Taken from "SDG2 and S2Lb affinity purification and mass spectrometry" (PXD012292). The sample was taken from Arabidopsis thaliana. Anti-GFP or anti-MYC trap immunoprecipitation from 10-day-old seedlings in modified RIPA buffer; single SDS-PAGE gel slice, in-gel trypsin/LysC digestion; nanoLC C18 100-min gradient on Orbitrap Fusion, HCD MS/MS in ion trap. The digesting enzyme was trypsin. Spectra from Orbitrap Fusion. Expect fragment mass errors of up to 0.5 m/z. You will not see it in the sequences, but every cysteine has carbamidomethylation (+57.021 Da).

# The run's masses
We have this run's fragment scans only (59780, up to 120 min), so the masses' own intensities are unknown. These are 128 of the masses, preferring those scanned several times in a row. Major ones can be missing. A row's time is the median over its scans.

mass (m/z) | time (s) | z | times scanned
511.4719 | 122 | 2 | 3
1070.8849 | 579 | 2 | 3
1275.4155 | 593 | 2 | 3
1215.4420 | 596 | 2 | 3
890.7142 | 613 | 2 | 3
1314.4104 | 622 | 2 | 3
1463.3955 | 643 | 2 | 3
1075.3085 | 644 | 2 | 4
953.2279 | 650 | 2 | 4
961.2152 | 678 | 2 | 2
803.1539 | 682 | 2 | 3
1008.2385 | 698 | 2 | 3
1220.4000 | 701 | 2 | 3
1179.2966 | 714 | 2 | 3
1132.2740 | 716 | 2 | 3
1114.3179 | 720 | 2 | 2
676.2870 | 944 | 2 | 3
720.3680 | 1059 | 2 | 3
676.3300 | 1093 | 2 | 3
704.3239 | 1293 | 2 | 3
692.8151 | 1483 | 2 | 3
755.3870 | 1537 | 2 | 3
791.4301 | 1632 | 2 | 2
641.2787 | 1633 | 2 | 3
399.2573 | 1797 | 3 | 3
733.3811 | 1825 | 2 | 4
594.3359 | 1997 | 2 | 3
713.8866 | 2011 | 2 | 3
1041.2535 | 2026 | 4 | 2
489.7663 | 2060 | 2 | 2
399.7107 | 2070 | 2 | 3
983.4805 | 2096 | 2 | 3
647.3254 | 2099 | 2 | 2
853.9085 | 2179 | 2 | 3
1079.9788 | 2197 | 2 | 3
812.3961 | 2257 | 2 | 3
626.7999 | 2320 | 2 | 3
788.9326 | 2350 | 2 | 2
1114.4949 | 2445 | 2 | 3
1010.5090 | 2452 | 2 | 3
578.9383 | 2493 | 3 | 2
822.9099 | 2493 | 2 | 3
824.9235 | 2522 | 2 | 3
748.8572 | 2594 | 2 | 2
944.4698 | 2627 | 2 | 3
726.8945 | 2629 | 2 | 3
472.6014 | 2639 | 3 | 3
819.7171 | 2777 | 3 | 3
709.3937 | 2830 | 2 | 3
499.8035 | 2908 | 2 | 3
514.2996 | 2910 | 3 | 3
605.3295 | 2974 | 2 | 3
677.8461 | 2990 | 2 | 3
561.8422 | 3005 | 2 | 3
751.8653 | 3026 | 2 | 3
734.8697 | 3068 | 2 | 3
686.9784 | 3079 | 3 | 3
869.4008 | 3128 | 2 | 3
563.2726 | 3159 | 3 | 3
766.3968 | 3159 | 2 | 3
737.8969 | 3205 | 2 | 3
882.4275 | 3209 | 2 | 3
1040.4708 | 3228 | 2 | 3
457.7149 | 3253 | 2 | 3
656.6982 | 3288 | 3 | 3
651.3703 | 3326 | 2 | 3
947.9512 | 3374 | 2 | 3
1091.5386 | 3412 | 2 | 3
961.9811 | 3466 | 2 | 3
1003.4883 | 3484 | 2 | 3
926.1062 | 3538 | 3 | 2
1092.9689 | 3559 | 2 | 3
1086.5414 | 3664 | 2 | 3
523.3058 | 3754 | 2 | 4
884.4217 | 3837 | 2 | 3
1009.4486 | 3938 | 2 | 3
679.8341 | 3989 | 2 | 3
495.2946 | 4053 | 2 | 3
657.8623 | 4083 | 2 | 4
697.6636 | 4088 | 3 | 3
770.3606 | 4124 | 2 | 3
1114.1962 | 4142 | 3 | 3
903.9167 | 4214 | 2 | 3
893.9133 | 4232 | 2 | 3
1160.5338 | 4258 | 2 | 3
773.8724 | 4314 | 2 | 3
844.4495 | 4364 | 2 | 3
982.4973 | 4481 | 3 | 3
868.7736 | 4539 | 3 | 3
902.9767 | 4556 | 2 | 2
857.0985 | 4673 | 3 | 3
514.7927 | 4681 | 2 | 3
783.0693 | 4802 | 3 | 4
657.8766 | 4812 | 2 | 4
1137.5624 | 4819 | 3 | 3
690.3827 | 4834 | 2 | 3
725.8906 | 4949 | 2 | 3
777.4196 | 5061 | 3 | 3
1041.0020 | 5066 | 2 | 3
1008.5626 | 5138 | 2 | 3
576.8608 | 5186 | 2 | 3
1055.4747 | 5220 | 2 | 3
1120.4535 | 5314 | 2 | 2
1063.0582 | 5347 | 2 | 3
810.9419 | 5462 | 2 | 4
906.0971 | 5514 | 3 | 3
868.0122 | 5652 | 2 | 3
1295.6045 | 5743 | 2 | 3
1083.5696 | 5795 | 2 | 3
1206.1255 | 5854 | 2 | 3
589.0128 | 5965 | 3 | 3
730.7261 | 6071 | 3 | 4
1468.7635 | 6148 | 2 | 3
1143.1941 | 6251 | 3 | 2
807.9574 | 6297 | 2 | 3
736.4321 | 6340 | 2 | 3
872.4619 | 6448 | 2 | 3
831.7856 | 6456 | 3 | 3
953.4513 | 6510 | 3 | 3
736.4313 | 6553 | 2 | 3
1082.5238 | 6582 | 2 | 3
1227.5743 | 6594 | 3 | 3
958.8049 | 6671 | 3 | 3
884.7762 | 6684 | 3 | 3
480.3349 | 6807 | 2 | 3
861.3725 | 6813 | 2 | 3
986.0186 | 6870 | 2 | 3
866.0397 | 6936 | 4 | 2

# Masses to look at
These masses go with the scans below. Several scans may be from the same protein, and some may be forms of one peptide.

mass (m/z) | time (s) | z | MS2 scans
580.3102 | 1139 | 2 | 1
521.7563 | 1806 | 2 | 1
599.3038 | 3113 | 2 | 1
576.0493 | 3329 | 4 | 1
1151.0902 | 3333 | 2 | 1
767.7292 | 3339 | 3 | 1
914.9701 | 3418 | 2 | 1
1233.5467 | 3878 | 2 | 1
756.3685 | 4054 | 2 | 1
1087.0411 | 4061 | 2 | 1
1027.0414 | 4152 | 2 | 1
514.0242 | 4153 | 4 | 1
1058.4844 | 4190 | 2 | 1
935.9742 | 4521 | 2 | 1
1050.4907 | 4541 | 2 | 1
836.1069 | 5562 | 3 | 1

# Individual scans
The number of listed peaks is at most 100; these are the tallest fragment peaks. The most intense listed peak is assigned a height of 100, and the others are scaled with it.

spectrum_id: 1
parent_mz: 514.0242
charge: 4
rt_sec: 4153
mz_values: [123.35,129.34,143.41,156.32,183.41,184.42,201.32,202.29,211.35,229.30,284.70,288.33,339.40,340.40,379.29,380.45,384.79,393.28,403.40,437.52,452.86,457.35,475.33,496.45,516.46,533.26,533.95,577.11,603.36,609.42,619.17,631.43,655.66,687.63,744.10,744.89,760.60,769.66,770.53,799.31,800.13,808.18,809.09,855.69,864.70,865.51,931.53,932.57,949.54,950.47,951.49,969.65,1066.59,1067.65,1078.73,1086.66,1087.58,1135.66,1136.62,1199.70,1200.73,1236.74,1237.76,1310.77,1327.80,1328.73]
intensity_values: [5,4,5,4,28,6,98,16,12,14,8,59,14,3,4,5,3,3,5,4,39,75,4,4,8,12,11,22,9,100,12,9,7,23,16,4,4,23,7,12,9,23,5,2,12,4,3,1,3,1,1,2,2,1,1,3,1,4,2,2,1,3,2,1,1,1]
Fragment annotation:
ion	m/z
y2 +LR	288.33
y3 +D	403.40
y4 +L	516.46
y5 +D	631.43
y6^2 +K	380.45
y8 +GD	931.53
y9 +F	1078.73
y10 +G	1135.66
y11 +T	1236.74
y11^2	619.17
y12^2 +H	687.63
y13^2 +I	744.10
y13^3	496.45
y14^2 +Q	808.18
y15^2 +L	864.70
y15^3	577.11
y16^3 +P	609.42
b2 +DL	229.30
b14^2	769.66
y12-H2O^3	452.86
y14-H2O^3	533.26
y15-H2O^2	855.69
y16-H2O^3	603.36
b14-H2O^2	760.60
a2	201.32
b2-H2O or b4-H2O^2	211.35
y8 M+1	932.57
y10 M+1	1136.62
y11 M+1	1237.76
Proposed sequence: DLPLQIHTGFGDKDLDLR
Posterior probability: 99%
Source protein: Nodulin/glutamine synthase-like protein (NODGS, F4J9A0)

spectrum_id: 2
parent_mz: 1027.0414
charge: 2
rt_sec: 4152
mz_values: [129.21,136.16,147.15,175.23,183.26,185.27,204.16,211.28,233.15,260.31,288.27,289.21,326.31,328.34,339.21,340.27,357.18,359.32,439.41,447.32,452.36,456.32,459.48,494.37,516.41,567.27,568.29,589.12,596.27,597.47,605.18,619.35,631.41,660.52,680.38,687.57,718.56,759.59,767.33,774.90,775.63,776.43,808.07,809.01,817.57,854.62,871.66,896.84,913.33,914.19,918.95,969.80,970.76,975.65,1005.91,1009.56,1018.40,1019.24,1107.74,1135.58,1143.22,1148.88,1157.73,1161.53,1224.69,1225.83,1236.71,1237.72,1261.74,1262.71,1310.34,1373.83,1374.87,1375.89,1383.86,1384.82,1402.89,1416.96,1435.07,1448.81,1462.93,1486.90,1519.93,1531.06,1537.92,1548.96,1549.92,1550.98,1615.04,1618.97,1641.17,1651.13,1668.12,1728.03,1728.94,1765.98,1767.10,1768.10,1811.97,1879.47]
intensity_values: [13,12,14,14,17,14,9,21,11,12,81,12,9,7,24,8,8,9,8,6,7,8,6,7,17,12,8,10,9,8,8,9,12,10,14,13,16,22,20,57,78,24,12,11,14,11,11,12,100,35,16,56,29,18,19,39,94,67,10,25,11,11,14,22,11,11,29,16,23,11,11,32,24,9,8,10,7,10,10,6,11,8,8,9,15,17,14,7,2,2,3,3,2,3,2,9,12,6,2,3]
The same neutral mass as scan 1, at another charge and at about the same time. Shared peaks include that scan's y2, y4, y5, y10, y11, y12^2 and y14^2.
Fragment annotation:
ion	m/z
y1 +R	175.23
y2 +L	288.27
y4 +LD	516.41
y5 +D	631.41
y6 +K	759.59
y10	1135.58
y11 +T	1236.71
y12 +H	1373.83
y12^2	687.57
y13 +I	1486.90
y14 +Q	1615.04
y14^2	808.07
y15 +L	1728.03
y16^2 +P	913.33
y17^2 +L	969.80
b3 +DLP	326.31
b4 +L	439.41
b5 +Q	567.27
b6 +I	680.38
b7 +H	817.57
b9 +TG	975.65
b14	1537.92
b15 +L	1651.13
b16 +D	1765.98
b2-H2O	211.28
b14-H2O	1519.93
parent-H2O^2	1018.40
y11 M+1	1237.72
y12 M+1	1374.87
y15 M+1	1728.94
b16 M+1	1767.10
Proposed sequence: DLPLQIHTGFGDKDLDLR
Posterior probability: 99%
Source protein: Nodulin/glutamine synthase-like protein (NODGS, F4J9A0)

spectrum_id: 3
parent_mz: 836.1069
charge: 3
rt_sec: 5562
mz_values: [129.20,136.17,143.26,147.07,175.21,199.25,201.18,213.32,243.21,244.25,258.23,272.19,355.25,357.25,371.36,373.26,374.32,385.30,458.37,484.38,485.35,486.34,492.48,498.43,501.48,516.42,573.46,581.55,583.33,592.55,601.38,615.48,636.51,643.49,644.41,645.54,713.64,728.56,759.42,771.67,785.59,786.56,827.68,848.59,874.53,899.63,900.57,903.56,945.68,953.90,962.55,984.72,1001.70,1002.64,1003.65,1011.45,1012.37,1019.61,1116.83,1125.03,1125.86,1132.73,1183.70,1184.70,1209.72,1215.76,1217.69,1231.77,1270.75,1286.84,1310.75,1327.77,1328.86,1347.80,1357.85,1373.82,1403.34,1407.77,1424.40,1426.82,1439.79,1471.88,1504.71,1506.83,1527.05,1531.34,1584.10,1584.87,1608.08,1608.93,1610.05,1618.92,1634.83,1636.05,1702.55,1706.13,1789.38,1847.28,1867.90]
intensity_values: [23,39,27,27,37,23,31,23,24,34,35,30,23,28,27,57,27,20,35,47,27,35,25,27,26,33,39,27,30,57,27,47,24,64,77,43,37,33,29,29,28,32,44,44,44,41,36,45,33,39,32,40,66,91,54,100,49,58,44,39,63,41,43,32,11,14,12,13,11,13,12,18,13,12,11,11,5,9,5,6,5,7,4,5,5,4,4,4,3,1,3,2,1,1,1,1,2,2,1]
Fragment annotation:
ion	m/z
y1 +R	175.21
y4 +EVL	516.42
y5 +V	615.48
y6 +L	728.56
y7 +G	785.59
y8 +N	899.63
y12	1327.77
y17^2	953.90
y17^3	636.51
y18^2 +D	1011.45
y20^2 +DI	1125.03
b3 +SGL	258.23
b4 +D	373.26
b5 +I	486.34
b6 +D	601.38
b13	1407.77
b15 +AE	1608.08
y4-H2O	498.43
y12-NH3	1310.75
b4-H2O	355.25
b6-H2O	583.33
b11-H2O^2	581.55
imm Y	136.17
y12 M+1	1328.86
b15 M+1	1608.93
Proposed sequence: SGLDIDTYVSKEVAENGLVEVLR
Posterior probability: 99%
Source protein: Nodulin/glutamine synthase-like protein (NODGS, F4J9A0)

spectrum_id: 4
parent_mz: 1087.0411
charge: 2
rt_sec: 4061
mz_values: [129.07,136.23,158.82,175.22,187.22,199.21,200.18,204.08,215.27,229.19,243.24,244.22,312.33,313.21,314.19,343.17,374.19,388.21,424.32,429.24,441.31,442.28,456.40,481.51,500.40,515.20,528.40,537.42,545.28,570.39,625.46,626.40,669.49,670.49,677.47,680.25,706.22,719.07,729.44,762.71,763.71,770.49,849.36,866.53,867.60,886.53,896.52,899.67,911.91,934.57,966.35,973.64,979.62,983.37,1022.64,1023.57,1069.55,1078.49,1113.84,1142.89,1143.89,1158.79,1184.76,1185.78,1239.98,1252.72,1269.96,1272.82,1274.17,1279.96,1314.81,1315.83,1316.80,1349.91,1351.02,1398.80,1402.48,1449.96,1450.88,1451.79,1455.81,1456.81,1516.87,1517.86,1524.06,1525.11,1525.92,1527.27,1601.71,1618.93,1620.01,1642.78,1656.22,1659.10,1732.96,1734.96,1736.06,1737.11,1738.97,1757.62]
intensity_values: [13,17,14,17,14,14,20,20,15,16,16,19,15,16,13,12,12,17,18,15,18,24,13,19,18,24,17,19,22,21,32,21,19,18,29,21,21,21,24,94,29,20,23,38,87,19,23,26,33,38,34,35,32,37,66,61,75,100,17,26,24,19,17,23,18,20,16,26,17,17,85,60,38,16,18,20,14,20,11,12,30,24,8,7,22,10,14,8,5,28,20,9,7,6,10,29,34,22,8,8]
Fragment annotation:
ion	m/z
y1 +R	175.22
y2 +H	312.33
y3 +E	441.31
y4 +E	570.39
y5 +V	669.49
y9	1069.55
y12 +TEV	1398.80
y13 +G	1455.81
y14 +Y	1618.93
y15^2 +L	866.53
y17^2 +AQ	966.35
y18^2 +I	1022.64
b2 +EI	243.24
b4 +AQ	442.28
b16	1732.96
y14-NH3	1601.71
b5-H2O	537.42
a2	215.27
b4-H2O or y3-NH3	424.32
parent-H2O^2	1078.49
imm Y	136.23
y13 M+1	1456.81
y14 M+1	1620.01
Proposed sequence: EIAQLYGTEVSLEAVEEHR
Posterior probability: 98%
Source protein: Nodulin/glutamine synthase-like protein (NODGS, F4J9A0)

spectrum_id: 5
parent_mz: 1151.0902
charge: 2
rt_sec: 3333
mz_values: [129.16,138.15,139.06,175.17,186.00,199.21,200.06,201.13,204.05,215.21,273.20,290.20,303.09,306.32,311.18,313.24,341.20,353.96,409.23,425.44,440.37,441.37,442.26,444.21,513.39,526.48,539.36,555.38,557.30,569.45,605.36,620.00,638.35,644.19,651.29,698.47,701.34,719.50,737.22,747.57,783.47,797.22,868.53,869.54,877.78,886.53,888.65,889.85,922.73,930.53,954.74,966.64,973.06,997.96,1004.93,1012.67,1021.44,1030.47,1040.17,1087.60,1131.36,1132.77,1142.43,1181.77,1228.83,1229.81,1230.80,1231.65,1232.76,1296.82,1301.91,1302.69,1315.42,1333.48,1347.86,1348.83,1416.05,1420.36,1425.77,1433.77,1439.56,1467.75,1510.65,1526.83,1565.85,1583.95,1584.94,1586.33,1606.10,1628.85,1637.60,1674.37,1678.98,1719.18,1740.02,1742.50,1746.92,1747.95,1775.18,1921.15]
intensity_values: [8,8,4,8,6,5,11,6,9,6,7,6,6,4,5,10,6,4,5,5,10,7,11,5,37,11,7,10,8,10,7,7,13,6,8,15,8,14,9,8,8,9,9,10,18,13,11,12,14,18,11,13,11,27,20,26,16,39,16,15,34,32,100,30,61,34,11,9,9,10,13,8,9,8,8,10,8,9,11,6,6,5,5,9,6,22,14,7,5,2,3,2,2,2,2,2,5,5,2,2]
Relative to scan 4, this peptide measures about 128.10 Da heavier. Shared peaks include that scan's b4. Shifted by that mass: scan 4's y1 to 303.09 (y2 here), y2 to 440.37 (y3 here), y3 to 569.45 (y4 here), y4 to 698.47 (y5 here), y12 to 1526.83 (y13 here).
Fragment annotation:
ion	m/z
y2 +RK	303.09
y3 +H	440.37
y4 +E	569.45
y5 +E	698.47
y7 +AV	868.53
y11	1296.82
y12 +E	1425.77
y13 +T	1526.83
y14 +G	1583.95
y15 +Y	1746.92
y16^2 +L	930.53
y18^2 +AQ	1030.47
b4	442.26
b5 +L	555.38
b13	1433.77
y1-H2O	129.16
y14-H2O	1565.85
b4-NH3	425.44
b6-NH3	701.34
b10-NH3	1087.60
a2	215.21
a7	747.57
parent-H2O^2	1142.43
y14 M+1	1584.94
y15 M+1	1747.95
Proposed sequence: EIAQLYGTEVSLEAVEEHRK
Posterior probability: 99%
Source protein: Nodulin/glutamine synthase-like protein (NODGS, F4J9A0)

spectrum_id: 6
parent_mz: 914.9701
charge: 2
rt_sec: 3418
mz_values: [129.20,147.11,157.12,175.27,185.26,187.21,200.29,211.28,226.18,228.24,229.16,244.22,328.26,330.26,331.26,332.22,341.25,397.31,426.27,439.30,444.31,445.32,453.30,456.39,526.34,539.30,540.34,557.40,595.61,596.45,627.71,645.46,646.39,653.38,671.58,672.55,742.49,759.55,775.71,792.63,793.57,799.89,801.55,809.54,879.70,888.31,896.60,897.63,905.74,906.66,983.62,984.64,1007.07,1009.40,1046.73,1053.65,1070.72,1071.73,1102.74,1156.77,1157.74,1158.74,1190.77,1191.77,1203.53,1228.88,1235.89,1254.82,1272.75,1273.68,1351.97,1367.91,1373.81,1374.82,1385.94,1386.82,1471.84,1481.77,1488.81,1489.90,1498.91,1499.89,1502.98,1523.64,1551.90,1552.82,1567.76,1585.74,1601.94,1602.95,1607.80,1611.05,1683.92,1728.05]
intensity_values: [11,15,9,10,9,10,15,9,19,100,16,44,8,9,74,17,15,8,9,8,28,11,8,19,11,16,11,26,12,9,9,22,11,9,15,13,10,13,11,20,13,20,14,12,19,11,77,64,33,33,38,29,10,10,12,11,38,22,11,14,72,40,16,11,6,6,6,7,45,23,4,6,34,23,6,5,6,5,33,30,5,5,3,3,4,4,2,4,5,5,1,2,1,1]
Fragment annotation:
ion	m/z
y1 +K	147.11
y2 +P	244.22
y3 +S	331.26
y4 +I	444.31
y6 +NI	671.58
y8 +PQ	896.60
y9 +S	983.62
y10 +S	1070.72
y11 +S	1157.74
y12 +D	1272.75
y13 +T	1373.81
y14 +D	1488.81
y15 +I	1601.94
y15^2	801.55
b2 +LN	228.24
b3 +I	341.25
b4 +D	456.39
b7 +TDS	759.55
b13	1385.94
b14 +I	1498.91
b15 +S	1585.74
y1-H2O	129.20
y2-H2O	226.18
y10-NH3	1053.65
y12-H2O	1254.82
y14-NH3	1471.84
y15-H2O^2	792.63
b2-NH3	211.28
b4-NH3	439.30
b5-H2O	539.30
b7-NH3	742.49
b13-H2O	1367.91
b14-NH3	1481.77
b15-H2O	1567.76
a2	200.29
b5 or y5	557.40
parent-H2O^2	905.74
y4 M+1	445.32
y9 M+1	984.64
y10 M+1	1071.73
y11 M+1	1158.74
y12 M+1	1273.68
y13 M+1	1374.82
b13 M+1	1386.82
y14 M+1	1489.90
b14 M+1	1499.89
y15 M+1	1602.95
Proposed sequence: LNIDTDSSSPQNIISPK
Posterior probability: 99%
Source protein: Nodulin/glutamine synthase-like protein (NODGS, F4J9A0)

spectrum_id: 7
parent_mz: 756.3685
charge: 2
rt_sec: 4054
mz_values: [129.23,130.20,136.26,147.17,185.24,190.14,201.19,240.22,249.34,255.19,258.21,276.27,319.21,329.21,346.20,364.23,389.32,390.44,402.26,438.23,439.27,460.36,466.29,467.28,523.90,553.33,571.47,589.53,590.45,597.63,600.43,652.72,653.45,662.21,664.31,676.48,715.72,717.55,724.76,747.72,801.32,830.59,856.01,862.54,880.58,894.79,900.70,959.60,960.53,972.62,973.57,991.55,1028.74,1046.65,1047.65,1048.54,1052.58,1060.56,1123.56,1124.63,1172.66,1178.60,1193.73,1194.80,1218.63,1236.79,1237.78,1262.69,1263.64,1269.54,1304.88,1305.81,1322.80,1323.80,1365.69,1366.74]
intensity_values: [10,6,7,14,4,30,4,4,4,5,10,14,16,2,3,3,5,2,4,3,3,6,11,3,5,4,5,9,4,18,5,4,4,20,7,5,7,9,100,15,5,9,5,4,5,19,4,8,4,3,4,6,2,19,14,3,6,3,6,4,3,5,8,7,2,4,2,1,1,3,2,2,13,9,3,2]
Fragment annotation:
ion	m/z
y1 +K	147.17
y2 +E	276.27
y3 +I	389.32
y4 +A	460.36
y5 +E	589.53
y6 +K	717.55
y7 +L	830.59
y8 +E	959.60
y9 +S	1046.65
y9^2	523.90
y10 +F	1193.73
y10^2	597.63
y11 +E	1322.80
y11^2	662.21
b1 +(+42.01)-M(+15.99)	190.14
b2 +E	319.21
b3 +F	466.29
b4 +S	553.33
b8	1052.58
b9 +A	1123.56
b10 +I	1236.79
b11 +E	1365.69
y1-H2O	129.23
y2-H2O	258.21
y5-H2O	571.47
y9-H2O	1028.74
b5-H2O	664.31
b10-H2O	1218.63
a3	438.23
parent-H2O^2	747.72
b3 M+1	467.28
y5 M+1	590.45
y8 M+1	960.53
y9 M+1	1047.65
b9 M+1	1124.63
y10 M+1	1194.80
b10 M+1	1237.78
y11 M+1	1323.80
b11 M+1	1366.74
Proposed sequence: (+42.01)-M(+15.99)EFSELKEAIEK
Posterior probability: 99%
Source protein: Nodulin/glutamine synthase-like protein (NODGS, F4J9A0)

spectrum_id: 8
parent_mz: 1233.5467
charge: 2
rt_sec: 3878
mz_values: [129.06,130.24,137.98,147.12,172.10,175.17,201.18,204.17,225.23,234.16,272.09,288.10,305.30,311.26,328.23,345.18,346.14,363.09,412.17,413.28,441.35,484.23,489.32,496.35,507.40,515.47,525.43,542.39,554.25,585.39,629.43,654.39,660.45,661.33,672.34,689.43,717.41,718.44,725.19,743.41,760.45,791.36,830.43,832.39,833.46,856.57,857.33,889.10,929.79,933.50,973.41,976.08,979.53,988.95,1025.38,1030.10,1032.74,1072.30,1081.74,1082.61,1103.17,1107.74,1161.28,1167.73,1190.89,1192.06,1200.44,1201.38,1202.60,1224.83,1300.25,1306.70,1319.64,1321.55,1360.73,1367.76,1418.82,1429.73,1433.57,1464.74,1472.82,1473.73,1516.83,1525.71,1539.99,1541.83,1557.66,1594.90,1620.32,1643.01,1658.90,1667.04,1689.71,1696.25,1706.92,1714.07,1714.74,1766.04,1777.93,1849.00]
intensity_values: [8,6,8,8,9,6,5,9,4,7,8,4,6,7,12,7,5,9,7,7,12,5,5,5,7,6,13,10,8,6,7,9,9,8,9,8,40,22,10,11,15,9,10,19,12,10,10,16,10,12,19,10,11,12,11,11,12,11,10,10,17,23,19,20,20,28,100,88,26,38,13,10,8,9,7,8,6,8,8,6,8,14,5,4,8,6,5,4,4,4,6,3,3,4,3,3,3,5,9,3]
Fragment annotation:
ion	m/z
y1 +K	147.12
y2 +S	234.16
y6	660.45
y7 +G	717.41
y8 +D	832.39
y9 +T	933.50
y14	1472.82
y17 +ASM(+15.99)	1777.93
b2 +NG	172.10
b4 +VG	328.23
b5 +L	441.35
b6 +T	542.39
b7 +F	689.43
b8 +A	760.45
y3-H2O	345.18
y16-NH3	1689.71
b4-NH3	311.26
b6-NH3	525.43
b7-NH3	672.34
b8-NH3	743.41
b9-NH3	830.43
b15-NH3	1516.83
y23-H2O^2 or y11	1167.73
parent-H2O^2	1224.83
y7 M+1	718.44
y8 M+1	833.46
Proposed sequence: NGVGLTFASM(+15.99)GM(+15.99)TSFTDGPAEESK
Posterior probability: 99%
Source protein: Nodulin/glutamine synthase-like protein (NODGS, F4J9A0)

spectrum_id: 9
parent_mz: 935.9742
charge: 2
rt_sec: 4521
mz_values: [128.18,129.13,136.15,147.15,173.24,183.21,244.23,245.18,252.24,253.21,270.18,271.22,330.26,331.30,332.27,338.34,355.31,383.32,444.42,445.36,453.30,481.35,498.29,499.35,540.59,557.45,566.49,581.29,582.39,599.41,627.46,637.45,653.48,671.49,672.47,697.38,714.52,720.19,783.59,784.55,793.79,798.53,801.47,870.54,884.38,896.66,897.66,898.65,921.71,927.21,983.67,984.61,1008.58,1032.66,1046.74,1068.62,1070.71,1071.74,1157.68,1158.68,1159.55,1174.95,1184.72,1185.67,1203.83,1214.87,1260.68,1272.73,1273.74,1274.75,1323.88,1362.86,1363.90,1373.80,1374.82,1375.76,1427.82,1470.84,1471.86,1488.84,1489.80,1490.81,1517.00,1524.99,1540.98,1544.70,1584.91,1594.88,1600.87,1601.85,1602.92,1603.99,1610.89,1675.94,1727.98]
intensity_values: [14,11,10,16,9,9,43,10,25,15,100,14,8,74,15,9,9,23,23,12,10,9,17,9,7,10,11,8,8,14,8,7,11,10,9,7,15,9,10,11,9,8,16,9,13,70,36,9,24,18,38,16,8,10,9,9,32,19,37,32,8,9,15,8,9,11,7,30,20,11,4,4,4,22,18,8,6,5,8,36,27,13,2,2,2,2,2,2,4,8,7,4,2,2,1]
Relative to scan 6, this peptide measures about 42.01 Da heavier. Recurring here: that scan's y8, y9, y10, y11, y12, y13, y14 and y15. Moved by the same mass: that scan's b2 to 270.18, b3 to 383.32, b4 to 498.29, b7 to 801.47, b13 to 1427.82.
Fragment annotation:
ion	m/z
y1 +K	147.15
y2 +P	244.23
y3 +S	331.30
y4 +I	444.42
y5 +I	557.45
y6 +N	671.49
y8 +PQ	896.66
y9 +S	983.67
y10 +S	1070.71
y11 +S	1157.68
y12 +D	1272.73
y13 +T	1373.80
y14 +D	1488.84
y15 +I	1601.85
b2 +(+42.01)-LN	270.18
b3 +I	383.32
b4 +D	498.29
b5 +T	599.41
b6 +D	714.52
b7 +S	801.47
b13	1427.82
b14 +I	1540.98
y6-H2O	653.48
y14-H2O	1470.84
y14-NH3	1471.86
y15-NH3	1584.91
b2-H2O	252.24
b4-NH3	481.35
b6-NH3	697.38
b7-H2O	783.59
b7-NH3	784.55
b8-H2O	870.54
b15-NH3	1610.89
a1	128.18
a3	355.31
parent-H2O^2	927.21
y8 M+1	897.66
y9 M+1	984.61
y10 M+1	1071.74
y11 M+1	1158.68
y12 M+1	1273.74
y13 M+1	1374.82
y14 M+1	1489.80
y15 M+1	1602.92
Proposed sequence: (+42.01)-LNIDTDSSSPQNIISPK
Posterior probability: 55%
Source protein: Nodulin/glutamine synthase-like protein (NODGS, F4J9A0), if the peptide is right

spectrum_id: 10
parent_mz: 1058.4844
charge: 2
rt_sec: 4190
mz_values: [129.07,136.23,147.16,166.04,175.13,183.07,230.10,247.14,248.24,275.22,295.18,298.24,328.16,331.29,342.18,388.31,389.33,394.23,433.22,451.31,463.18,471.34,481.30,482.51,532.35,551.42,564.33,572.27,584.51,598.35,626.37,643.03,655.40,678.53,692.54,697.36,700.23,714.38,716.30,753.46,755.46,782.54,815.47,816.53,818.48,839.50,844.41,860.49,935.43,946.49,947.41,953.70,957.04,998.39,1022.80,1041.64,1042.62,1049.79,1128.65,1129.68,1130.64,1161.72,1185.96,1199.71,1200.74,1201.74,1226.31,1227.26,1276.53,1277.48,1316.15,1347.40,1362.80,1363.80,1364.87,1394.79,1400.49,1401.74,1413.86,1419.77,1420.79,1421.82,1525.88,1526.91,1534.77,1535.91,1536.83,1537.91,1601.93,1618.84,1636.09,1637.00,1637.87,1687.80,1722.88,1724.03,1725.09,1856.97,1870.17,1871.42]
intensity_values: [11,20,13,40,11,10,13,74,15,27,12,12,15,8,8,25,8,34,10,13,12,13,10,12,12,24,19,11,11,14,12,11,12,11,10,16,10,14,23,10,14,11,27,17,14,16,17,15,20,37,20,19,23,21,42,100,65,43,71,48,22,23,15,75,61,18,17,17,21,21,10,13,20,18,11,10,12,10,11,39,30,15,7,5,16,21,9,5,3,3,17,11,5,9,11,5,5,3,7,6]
Fragment annotation:
ion	m/z
y1 +K	147.16
y3 +GA	275.22
y4 +L	388.31
y5 +Y	551.42
y6 +Y	714.38
y7 +T	815.47
y9 +PE	1041.64
y10 +S	1128.65
y11 +A	1199.71
y12 +Y	1362.80
y13 +G	1419.77
y14 +D	1534.77
y15^2 +T	818.48
y16 +S	1722.88
y17^2 +F	935.43
b2 +VM(+15.99)	247.14
b3 +F	394.23
b4 +S	481.30
b6 +TD	697.36
y1-H2O	129.07
y15-NH3	1618.84
b4-H2O	463.18
b5-H2O	564.33
parent-H2O^2	1049.79
imm Y	136.23
y4 M+1	389.33
y7 M+1	816.53
y9 M+1	1042.62
y10 M+1	1129.68
y11 M+1	1200.74
y12 M+1	1363.80
y13 M+1	1420.79
y16 M+1	1724.03
Proposed sequence: VM(+15.99)FSTDGYASPETYYLGAK
Posterior probability: 99%
Source protein: Nodulin/glutamine synthase-like protein (NODGS, F4J9A0)

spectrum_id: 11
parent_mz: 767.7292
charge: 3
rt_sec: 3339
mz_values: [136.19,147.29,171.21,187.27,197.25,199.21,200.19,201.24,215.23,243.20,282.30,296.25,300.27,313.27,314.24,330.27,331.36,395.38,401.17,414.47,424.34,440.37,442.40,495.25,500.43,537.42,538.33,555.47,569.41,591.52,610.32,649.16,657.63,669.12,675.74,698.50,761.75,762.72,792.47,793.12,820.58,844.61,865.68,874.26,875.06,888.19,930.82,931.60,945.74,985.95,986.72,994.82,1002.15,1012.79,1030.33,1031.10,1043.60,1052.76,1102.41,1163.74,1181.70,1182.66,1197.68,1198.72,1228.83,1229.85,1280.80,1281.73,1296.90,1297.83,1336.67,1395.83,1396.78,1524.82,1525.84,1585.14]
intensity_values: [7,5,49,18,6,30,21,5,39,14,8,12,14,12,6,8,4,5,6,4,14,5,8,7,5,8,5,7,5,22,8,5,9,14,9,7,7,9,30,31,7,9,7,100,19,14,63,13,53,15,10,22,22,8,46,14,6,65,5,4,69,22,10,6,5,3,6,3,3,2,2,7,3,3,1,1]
The same neutral mass as scan 5, at another charge and at about the same time. The peaks in common include that scan's b4, b5, y3, y4, y5, y16^2 and y18^2.
Fragment annotation:
ion	m/z
y1 +K	147.29
y3 +HR	440.37
y4 +E	569.41
y5 +E	698.50
y10	1197.68
y11^2 +V	649.16
y14^2 +GTE	792.47
y15^2 +Y	874.26
y16^2 +L	930.82
y17^2 +Q	994.82
y18^2 +A	1030.33
b2 +EI	243.20
b4 +AQ	442.40
b5 +L	555.47
b3-H2O	296.25
b4-H2O	424.34
b5-H2O	537.42
a2	215.23
y17-NH3^2 or y17-H2O^2	985.95
parent-H2O^3	761.75
imm Y	136.19
y10 M+1	1198.72
Proposed sequence: EIAQLYGTEVSLEAVEEHRK
Posterior probability: 99%
Source protein: Nodulin/glutamine synthase-like protein (NODGS, F4J9A0)

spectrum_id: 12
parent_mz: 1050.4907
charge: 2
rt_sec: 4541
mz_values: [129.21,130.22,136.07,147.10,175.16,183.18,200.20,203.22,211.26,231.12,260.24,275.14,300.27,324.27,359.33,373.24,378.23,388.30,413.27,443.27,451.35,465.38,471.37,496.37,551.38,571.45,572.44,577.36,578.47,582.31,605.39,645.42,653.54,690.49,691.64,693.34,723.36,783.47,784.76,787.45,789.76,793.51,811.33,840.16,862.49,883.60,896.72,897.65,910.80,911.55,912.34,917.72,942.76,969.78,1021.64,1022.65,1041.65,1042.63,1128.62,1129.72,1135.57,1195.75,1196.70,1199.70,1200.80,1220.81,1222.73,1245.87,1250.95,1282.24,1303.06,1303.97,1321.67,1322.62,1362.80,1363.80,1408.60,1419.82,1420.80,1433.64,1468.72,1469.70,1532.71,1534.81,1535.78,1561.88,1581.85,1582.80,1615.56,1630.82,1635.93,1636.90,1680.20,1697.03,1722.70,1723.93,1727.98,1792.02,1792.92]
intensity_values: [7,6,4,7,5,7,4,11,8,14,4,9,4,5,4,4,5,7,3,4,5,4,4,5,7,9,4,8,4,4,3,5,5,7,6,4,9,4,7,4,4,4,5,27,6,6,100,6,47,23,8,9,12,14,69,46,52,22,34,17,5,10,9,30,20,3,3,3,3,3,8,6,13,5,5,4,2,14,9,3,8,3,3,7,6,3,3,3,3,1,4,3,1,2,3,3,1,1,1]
Relative to scan 10, this peptide measures about 15.99 Da lighter. The peaks in common include scan 10's y3, y4, y5, y10, y11, y12, y13 and y14. Moved by the same mass: that scan's b2 to 231.12, b3 to 378.23, b4 to 465.38.
Fragment annotation:
ion	m/z
y1 +K	147.10
y3 +GA	275.14
y4 +L	388.30
y5 +Y	551.38
y10	1128.62
y11 +A	1199.70
y12 +Y	1362.80
y13 +G	1419.82
y14 +D	1534.81
y15 +T	1635.93
b2 +VM	231.12
b3 +F	378.23
b4 +S	465.38
y1-H2O	129.21
y2-H2O	200.20
b8-H2O	883.60
a2	203.22
imm Y	136.07
y10 M+1	1129.72
y11 M+1	1200.80
y12 M+1	1363.80
y13 M+1	1420.80
y14 M+1	1535.78
y15 M+1	1636.90
Proposed sequence: VMFSTDGYASPETYYLGAK
Posterior probability: 99%
Source protein: Nodulin/glutamine synthase-like protein (NODGS, F4J9A0)

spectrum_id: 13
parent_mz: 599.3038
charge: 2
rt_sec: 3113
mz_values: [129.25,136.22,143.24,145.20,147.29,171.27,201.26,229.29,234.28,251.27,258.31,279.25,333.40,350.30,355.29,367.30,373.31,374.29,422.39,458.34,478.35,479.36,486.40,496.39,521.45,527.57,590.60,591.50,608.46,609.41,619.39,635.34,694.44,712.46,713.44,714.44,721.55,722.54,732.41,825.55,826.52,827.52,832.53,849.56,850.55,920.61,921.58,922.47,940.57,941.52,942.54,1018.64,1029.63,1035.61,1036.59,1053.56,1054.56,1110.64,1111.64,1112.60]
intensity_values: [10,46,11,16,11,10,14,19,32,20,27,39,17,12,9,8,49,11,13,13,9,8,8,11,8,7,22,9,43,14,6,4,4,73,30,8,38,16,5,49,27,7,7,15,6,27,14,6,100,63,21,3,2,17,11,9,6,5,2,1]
Against scan 3, the neutral mass is about 1308.71 Da lighter. Recurring here: that scan's b3, b4 and b5.
Fragment annotation:
ion	m/z
y1 +K	147.29
y2 +S	234.28
y3 +V	333.40
y4 +Y	496.39
y6 +DT	712.46
y7 +I	825.55
y8 +D	940.57
y9 +L	1053.56
y9^2	527.57
y10 +G	1110.64
b2 +SG	145.20
b3 +L	258.31
b4 +D	373.31
b5 +I	486.40
y1-H2O	129.25
y4-H2O	478.35
y6-H2O	694.44
y9-H2O	1035.61
b4-H2O	355.29
a5	458.34
parent-H2O^2	590.60
imm Y	136.22
b4 M+1	374.29
y6 M+1	713.44
y7 M+1	826.52
y8 M+1	941.52
y9 M+1	1054.56
y10 M+1	1111.64
Proposed sequence: SGLDIDTYVSK
Posterior probability: 99%
Source protein: Nodulin/glutamine synthase-like protein (NODGS, F4J9A0)

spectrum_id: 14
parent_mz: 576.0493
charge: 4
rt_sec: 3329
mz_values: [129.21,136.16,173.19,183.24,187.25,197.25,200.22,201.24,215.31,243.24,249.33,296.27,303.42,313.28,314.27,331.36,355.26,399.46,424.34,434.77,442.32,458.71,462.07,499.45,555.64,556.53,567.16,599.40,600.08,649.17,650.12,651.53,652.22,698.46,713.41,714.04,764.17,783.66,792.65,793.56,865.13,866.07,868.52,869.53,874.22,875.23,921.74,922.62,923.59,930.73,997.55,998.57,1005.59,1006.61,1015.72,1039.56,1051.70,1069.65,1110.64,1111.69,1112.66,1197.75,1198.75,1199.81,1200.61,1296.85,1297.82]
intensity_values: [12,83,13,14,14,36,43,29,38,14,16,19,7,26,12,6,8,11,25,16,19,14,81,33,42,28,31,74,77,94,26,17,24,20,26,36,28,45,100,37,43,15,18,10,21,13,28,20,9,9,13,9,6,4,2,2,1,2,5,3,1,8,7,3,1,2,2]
The same neutral mass as scan 5, at another charge and at about the same time. Recurring here: that scan's b4, y2, y5, y7, y11 and y16^2.
Fragment annotation:
ion	m/z
y2 +RK	303.42
y5 +EEH	698.46
y6^2 +V	399.46
y7 +A	868.52
y7^2	434.77
y8 +E	997.55
y8^2	499.45
y9 +L	1110.64
y10 +S	1197.75
y10^2	599.40
y11 +V	1296.85
y11^2	649.17
y12^2 +E	713.41
y13^2 +T	764.17
y14^2 +G	792.65
y15^2 +Y	874.22
y16^2 +L	930.73
b2 +EI	243.24
b4 +AQ	442.32
b9	1005.59
y1-H2O	129.21
b3-H2O	296.27
b4-H2O	424.34
a2	215.31
imm Y	136.16
y7 M+1	869.53
y8 M+1	998.57
b9 M+1	1006.61
y9 M+1	1111.69
y10 M+1	1198.75
y11 M+1	1297.82
Proposed sequence: EIAQLYGTEVSLEAVEEHRK
Posterior probability: 99%
Source protein: Nodulin/glutamine synthase-like protein (NODGS, F4J9A0)

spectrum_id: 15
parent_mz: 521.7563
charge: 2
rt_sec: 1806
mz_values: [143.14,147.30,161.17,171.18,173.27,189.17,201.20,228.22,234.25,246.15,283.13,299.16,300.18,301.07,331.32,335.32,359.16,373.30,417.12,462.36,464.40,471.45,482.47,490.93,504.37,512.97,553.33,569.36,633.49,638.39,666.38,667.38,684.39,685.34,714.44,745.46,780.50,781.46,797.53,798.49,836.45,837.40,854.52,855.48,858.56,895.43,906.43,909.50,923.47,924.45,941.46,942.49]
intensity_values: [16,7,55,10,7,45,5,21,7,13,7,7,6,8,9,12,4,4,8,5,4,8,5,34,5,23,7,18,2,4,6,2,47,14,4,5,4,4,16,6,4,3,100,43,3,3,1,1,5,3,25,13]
Fragment annotation:
ion	m/z
y1 +K	147.30
y2 +S	234.25
y3 +T	335.32
y4 +F	482.47
y5 +S	569.36
y6 +D	684.39
y7 +L	797.53
y8 +G	854.52
y9 +S	941.46
y9^2	471.45
b2 +TS	189.17
b3 +G	246.15
b4 +L	359.16
y4-H2O	464.40
y6-H2O	666.38
y7-NH3	780.50
y8-H2O	836.45
y9-H2O	923.47
b2-H2O	171.18
b3-H2O	228.22
a2	161.17
a4	331.32
parent-H2O^2	512.97
y6 M+1	685.34
y7 M+1	798.49
y8 M+1	855.48
y9 M+1	942.49
Proposed sequence: TSGLDSFTSK
Posterior probability: 99%
Source protein: Nodulin/glutamine synthase-like protein (NODGS, F4J9A0)

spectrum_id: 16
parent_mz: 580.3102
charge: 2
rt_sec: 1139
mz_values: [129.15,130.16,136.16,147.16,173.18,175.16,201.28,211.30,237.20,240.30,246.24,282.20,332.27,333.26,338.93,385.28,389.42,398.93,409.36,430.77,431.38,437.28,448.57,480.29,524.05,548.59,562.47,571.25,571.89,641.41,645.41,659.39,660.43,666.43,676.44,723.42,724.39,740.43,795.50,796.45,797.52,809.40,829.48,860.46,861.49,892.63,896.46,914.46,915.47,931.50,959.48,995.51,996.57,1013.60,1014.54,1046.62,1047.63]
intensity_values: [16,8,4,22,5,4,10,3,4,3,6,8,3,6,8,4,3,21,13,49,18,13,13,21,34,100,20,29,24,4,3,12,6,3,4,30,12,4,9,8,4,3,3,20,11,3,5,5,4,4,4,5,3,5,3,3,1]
Fragment annotation:
ion	m/z
y1 +K	147.16
y2 +V	246.24
y3 +S	333.26
y6 +M(+15.99)VS	666.43
y7 +G	723.42
y8 +H	860.46
y8^2	430.77
y9 +V	959.48
y9^2	480.29
y10 +S	1046.62
y10^2	524.05
b2 +LS	201.28
b4 +VH	437.28
b6 +GM(+15.99)	641.41
b7 +V	740.43
b9 +SS	914.46
b10 +V	1013.60
y1-H2O	129.15
b3-H2O	282.20
b8-H2O	809.40
b9-H2O	896.46
b10-H2O	995.51
a2	173.18
a4	409.36
parent-H2O^2	571.25
y7 M+1	724.39
y8 M+1	861.49
b9 M+1	915.47
b10-H2O M+1	996.57
b10 M+1	1014.54
y10 M+1	1047.63
Proposed sequence: LSVHGM(+15.99)VSSVK
Posterior probability: 99%
Source protein: Nodulin/glutamine synthase-like protein (NODGS, F4J9A0)

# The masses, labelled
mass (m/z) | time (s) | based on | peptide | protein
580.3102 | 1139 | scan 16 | LSVHGM(+15.99)VSSVK | NODGS
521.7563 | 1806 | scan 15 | TSGLDSFTSK | NODGS
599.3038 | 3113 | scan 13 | SGLDIDTYVSK | NODGS
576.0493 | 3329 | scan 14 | EIAQLYGTEVSLEAVEEHRK | NODGS
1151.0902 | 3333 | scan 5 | EIAQLYGTEVSLEAVEEHRK | NODGS
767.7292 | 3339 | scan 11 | EIAQLYGTEVSLEAVEEHRK | NODGS
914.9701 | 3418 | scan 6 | LNIDTDSSSPQNIISPK | NODGS
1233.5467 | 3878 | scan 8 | NGVGLTFASM(+15.99)GM(+15.99)TSFTDGPAEESK | NODGS
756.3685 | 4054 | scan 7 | (+42.01)-M(+15.99)EFSELKEAIEK | NODGS
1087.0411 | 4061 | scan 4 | EIAQLYGTEVSLEAVEEHR | NODGS
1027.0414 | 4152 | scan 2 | DLPLQIHTGFGDKDLDLR | NODGS
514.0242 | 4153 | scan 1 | DLPLQIHTGFGDKDLDLR | NODGS
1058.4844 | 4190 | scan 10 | VM(+15.99)FSTDGYASPETYYLGAK | NODGS
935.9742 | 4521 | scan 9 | (+42.01)-LNIDTDSSSPQNIISPK (uncertain) | NODGS, if the peptide is right
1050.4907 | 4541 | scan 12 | VMFSTDGYASPETYYLGAK | NODGS
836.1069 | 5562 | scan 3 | SGLDIDTYVSKEVAENGLVEVLR | NODGS

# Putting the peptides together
- Scans 1, 2, 3, 4, 5, 6, 7, 8, 10, 11, 12, 13, 14, 15 and 16: 11 peptides of Nodulin/glutamine synthase-like protein (NODGS, F4J9A0). These scans cover residues 1-12, 59-88, 187-209, 237-254, 309-319, 330-348, 390-406 and 450-473 of its 852 residues. Scan 9 may belong here too.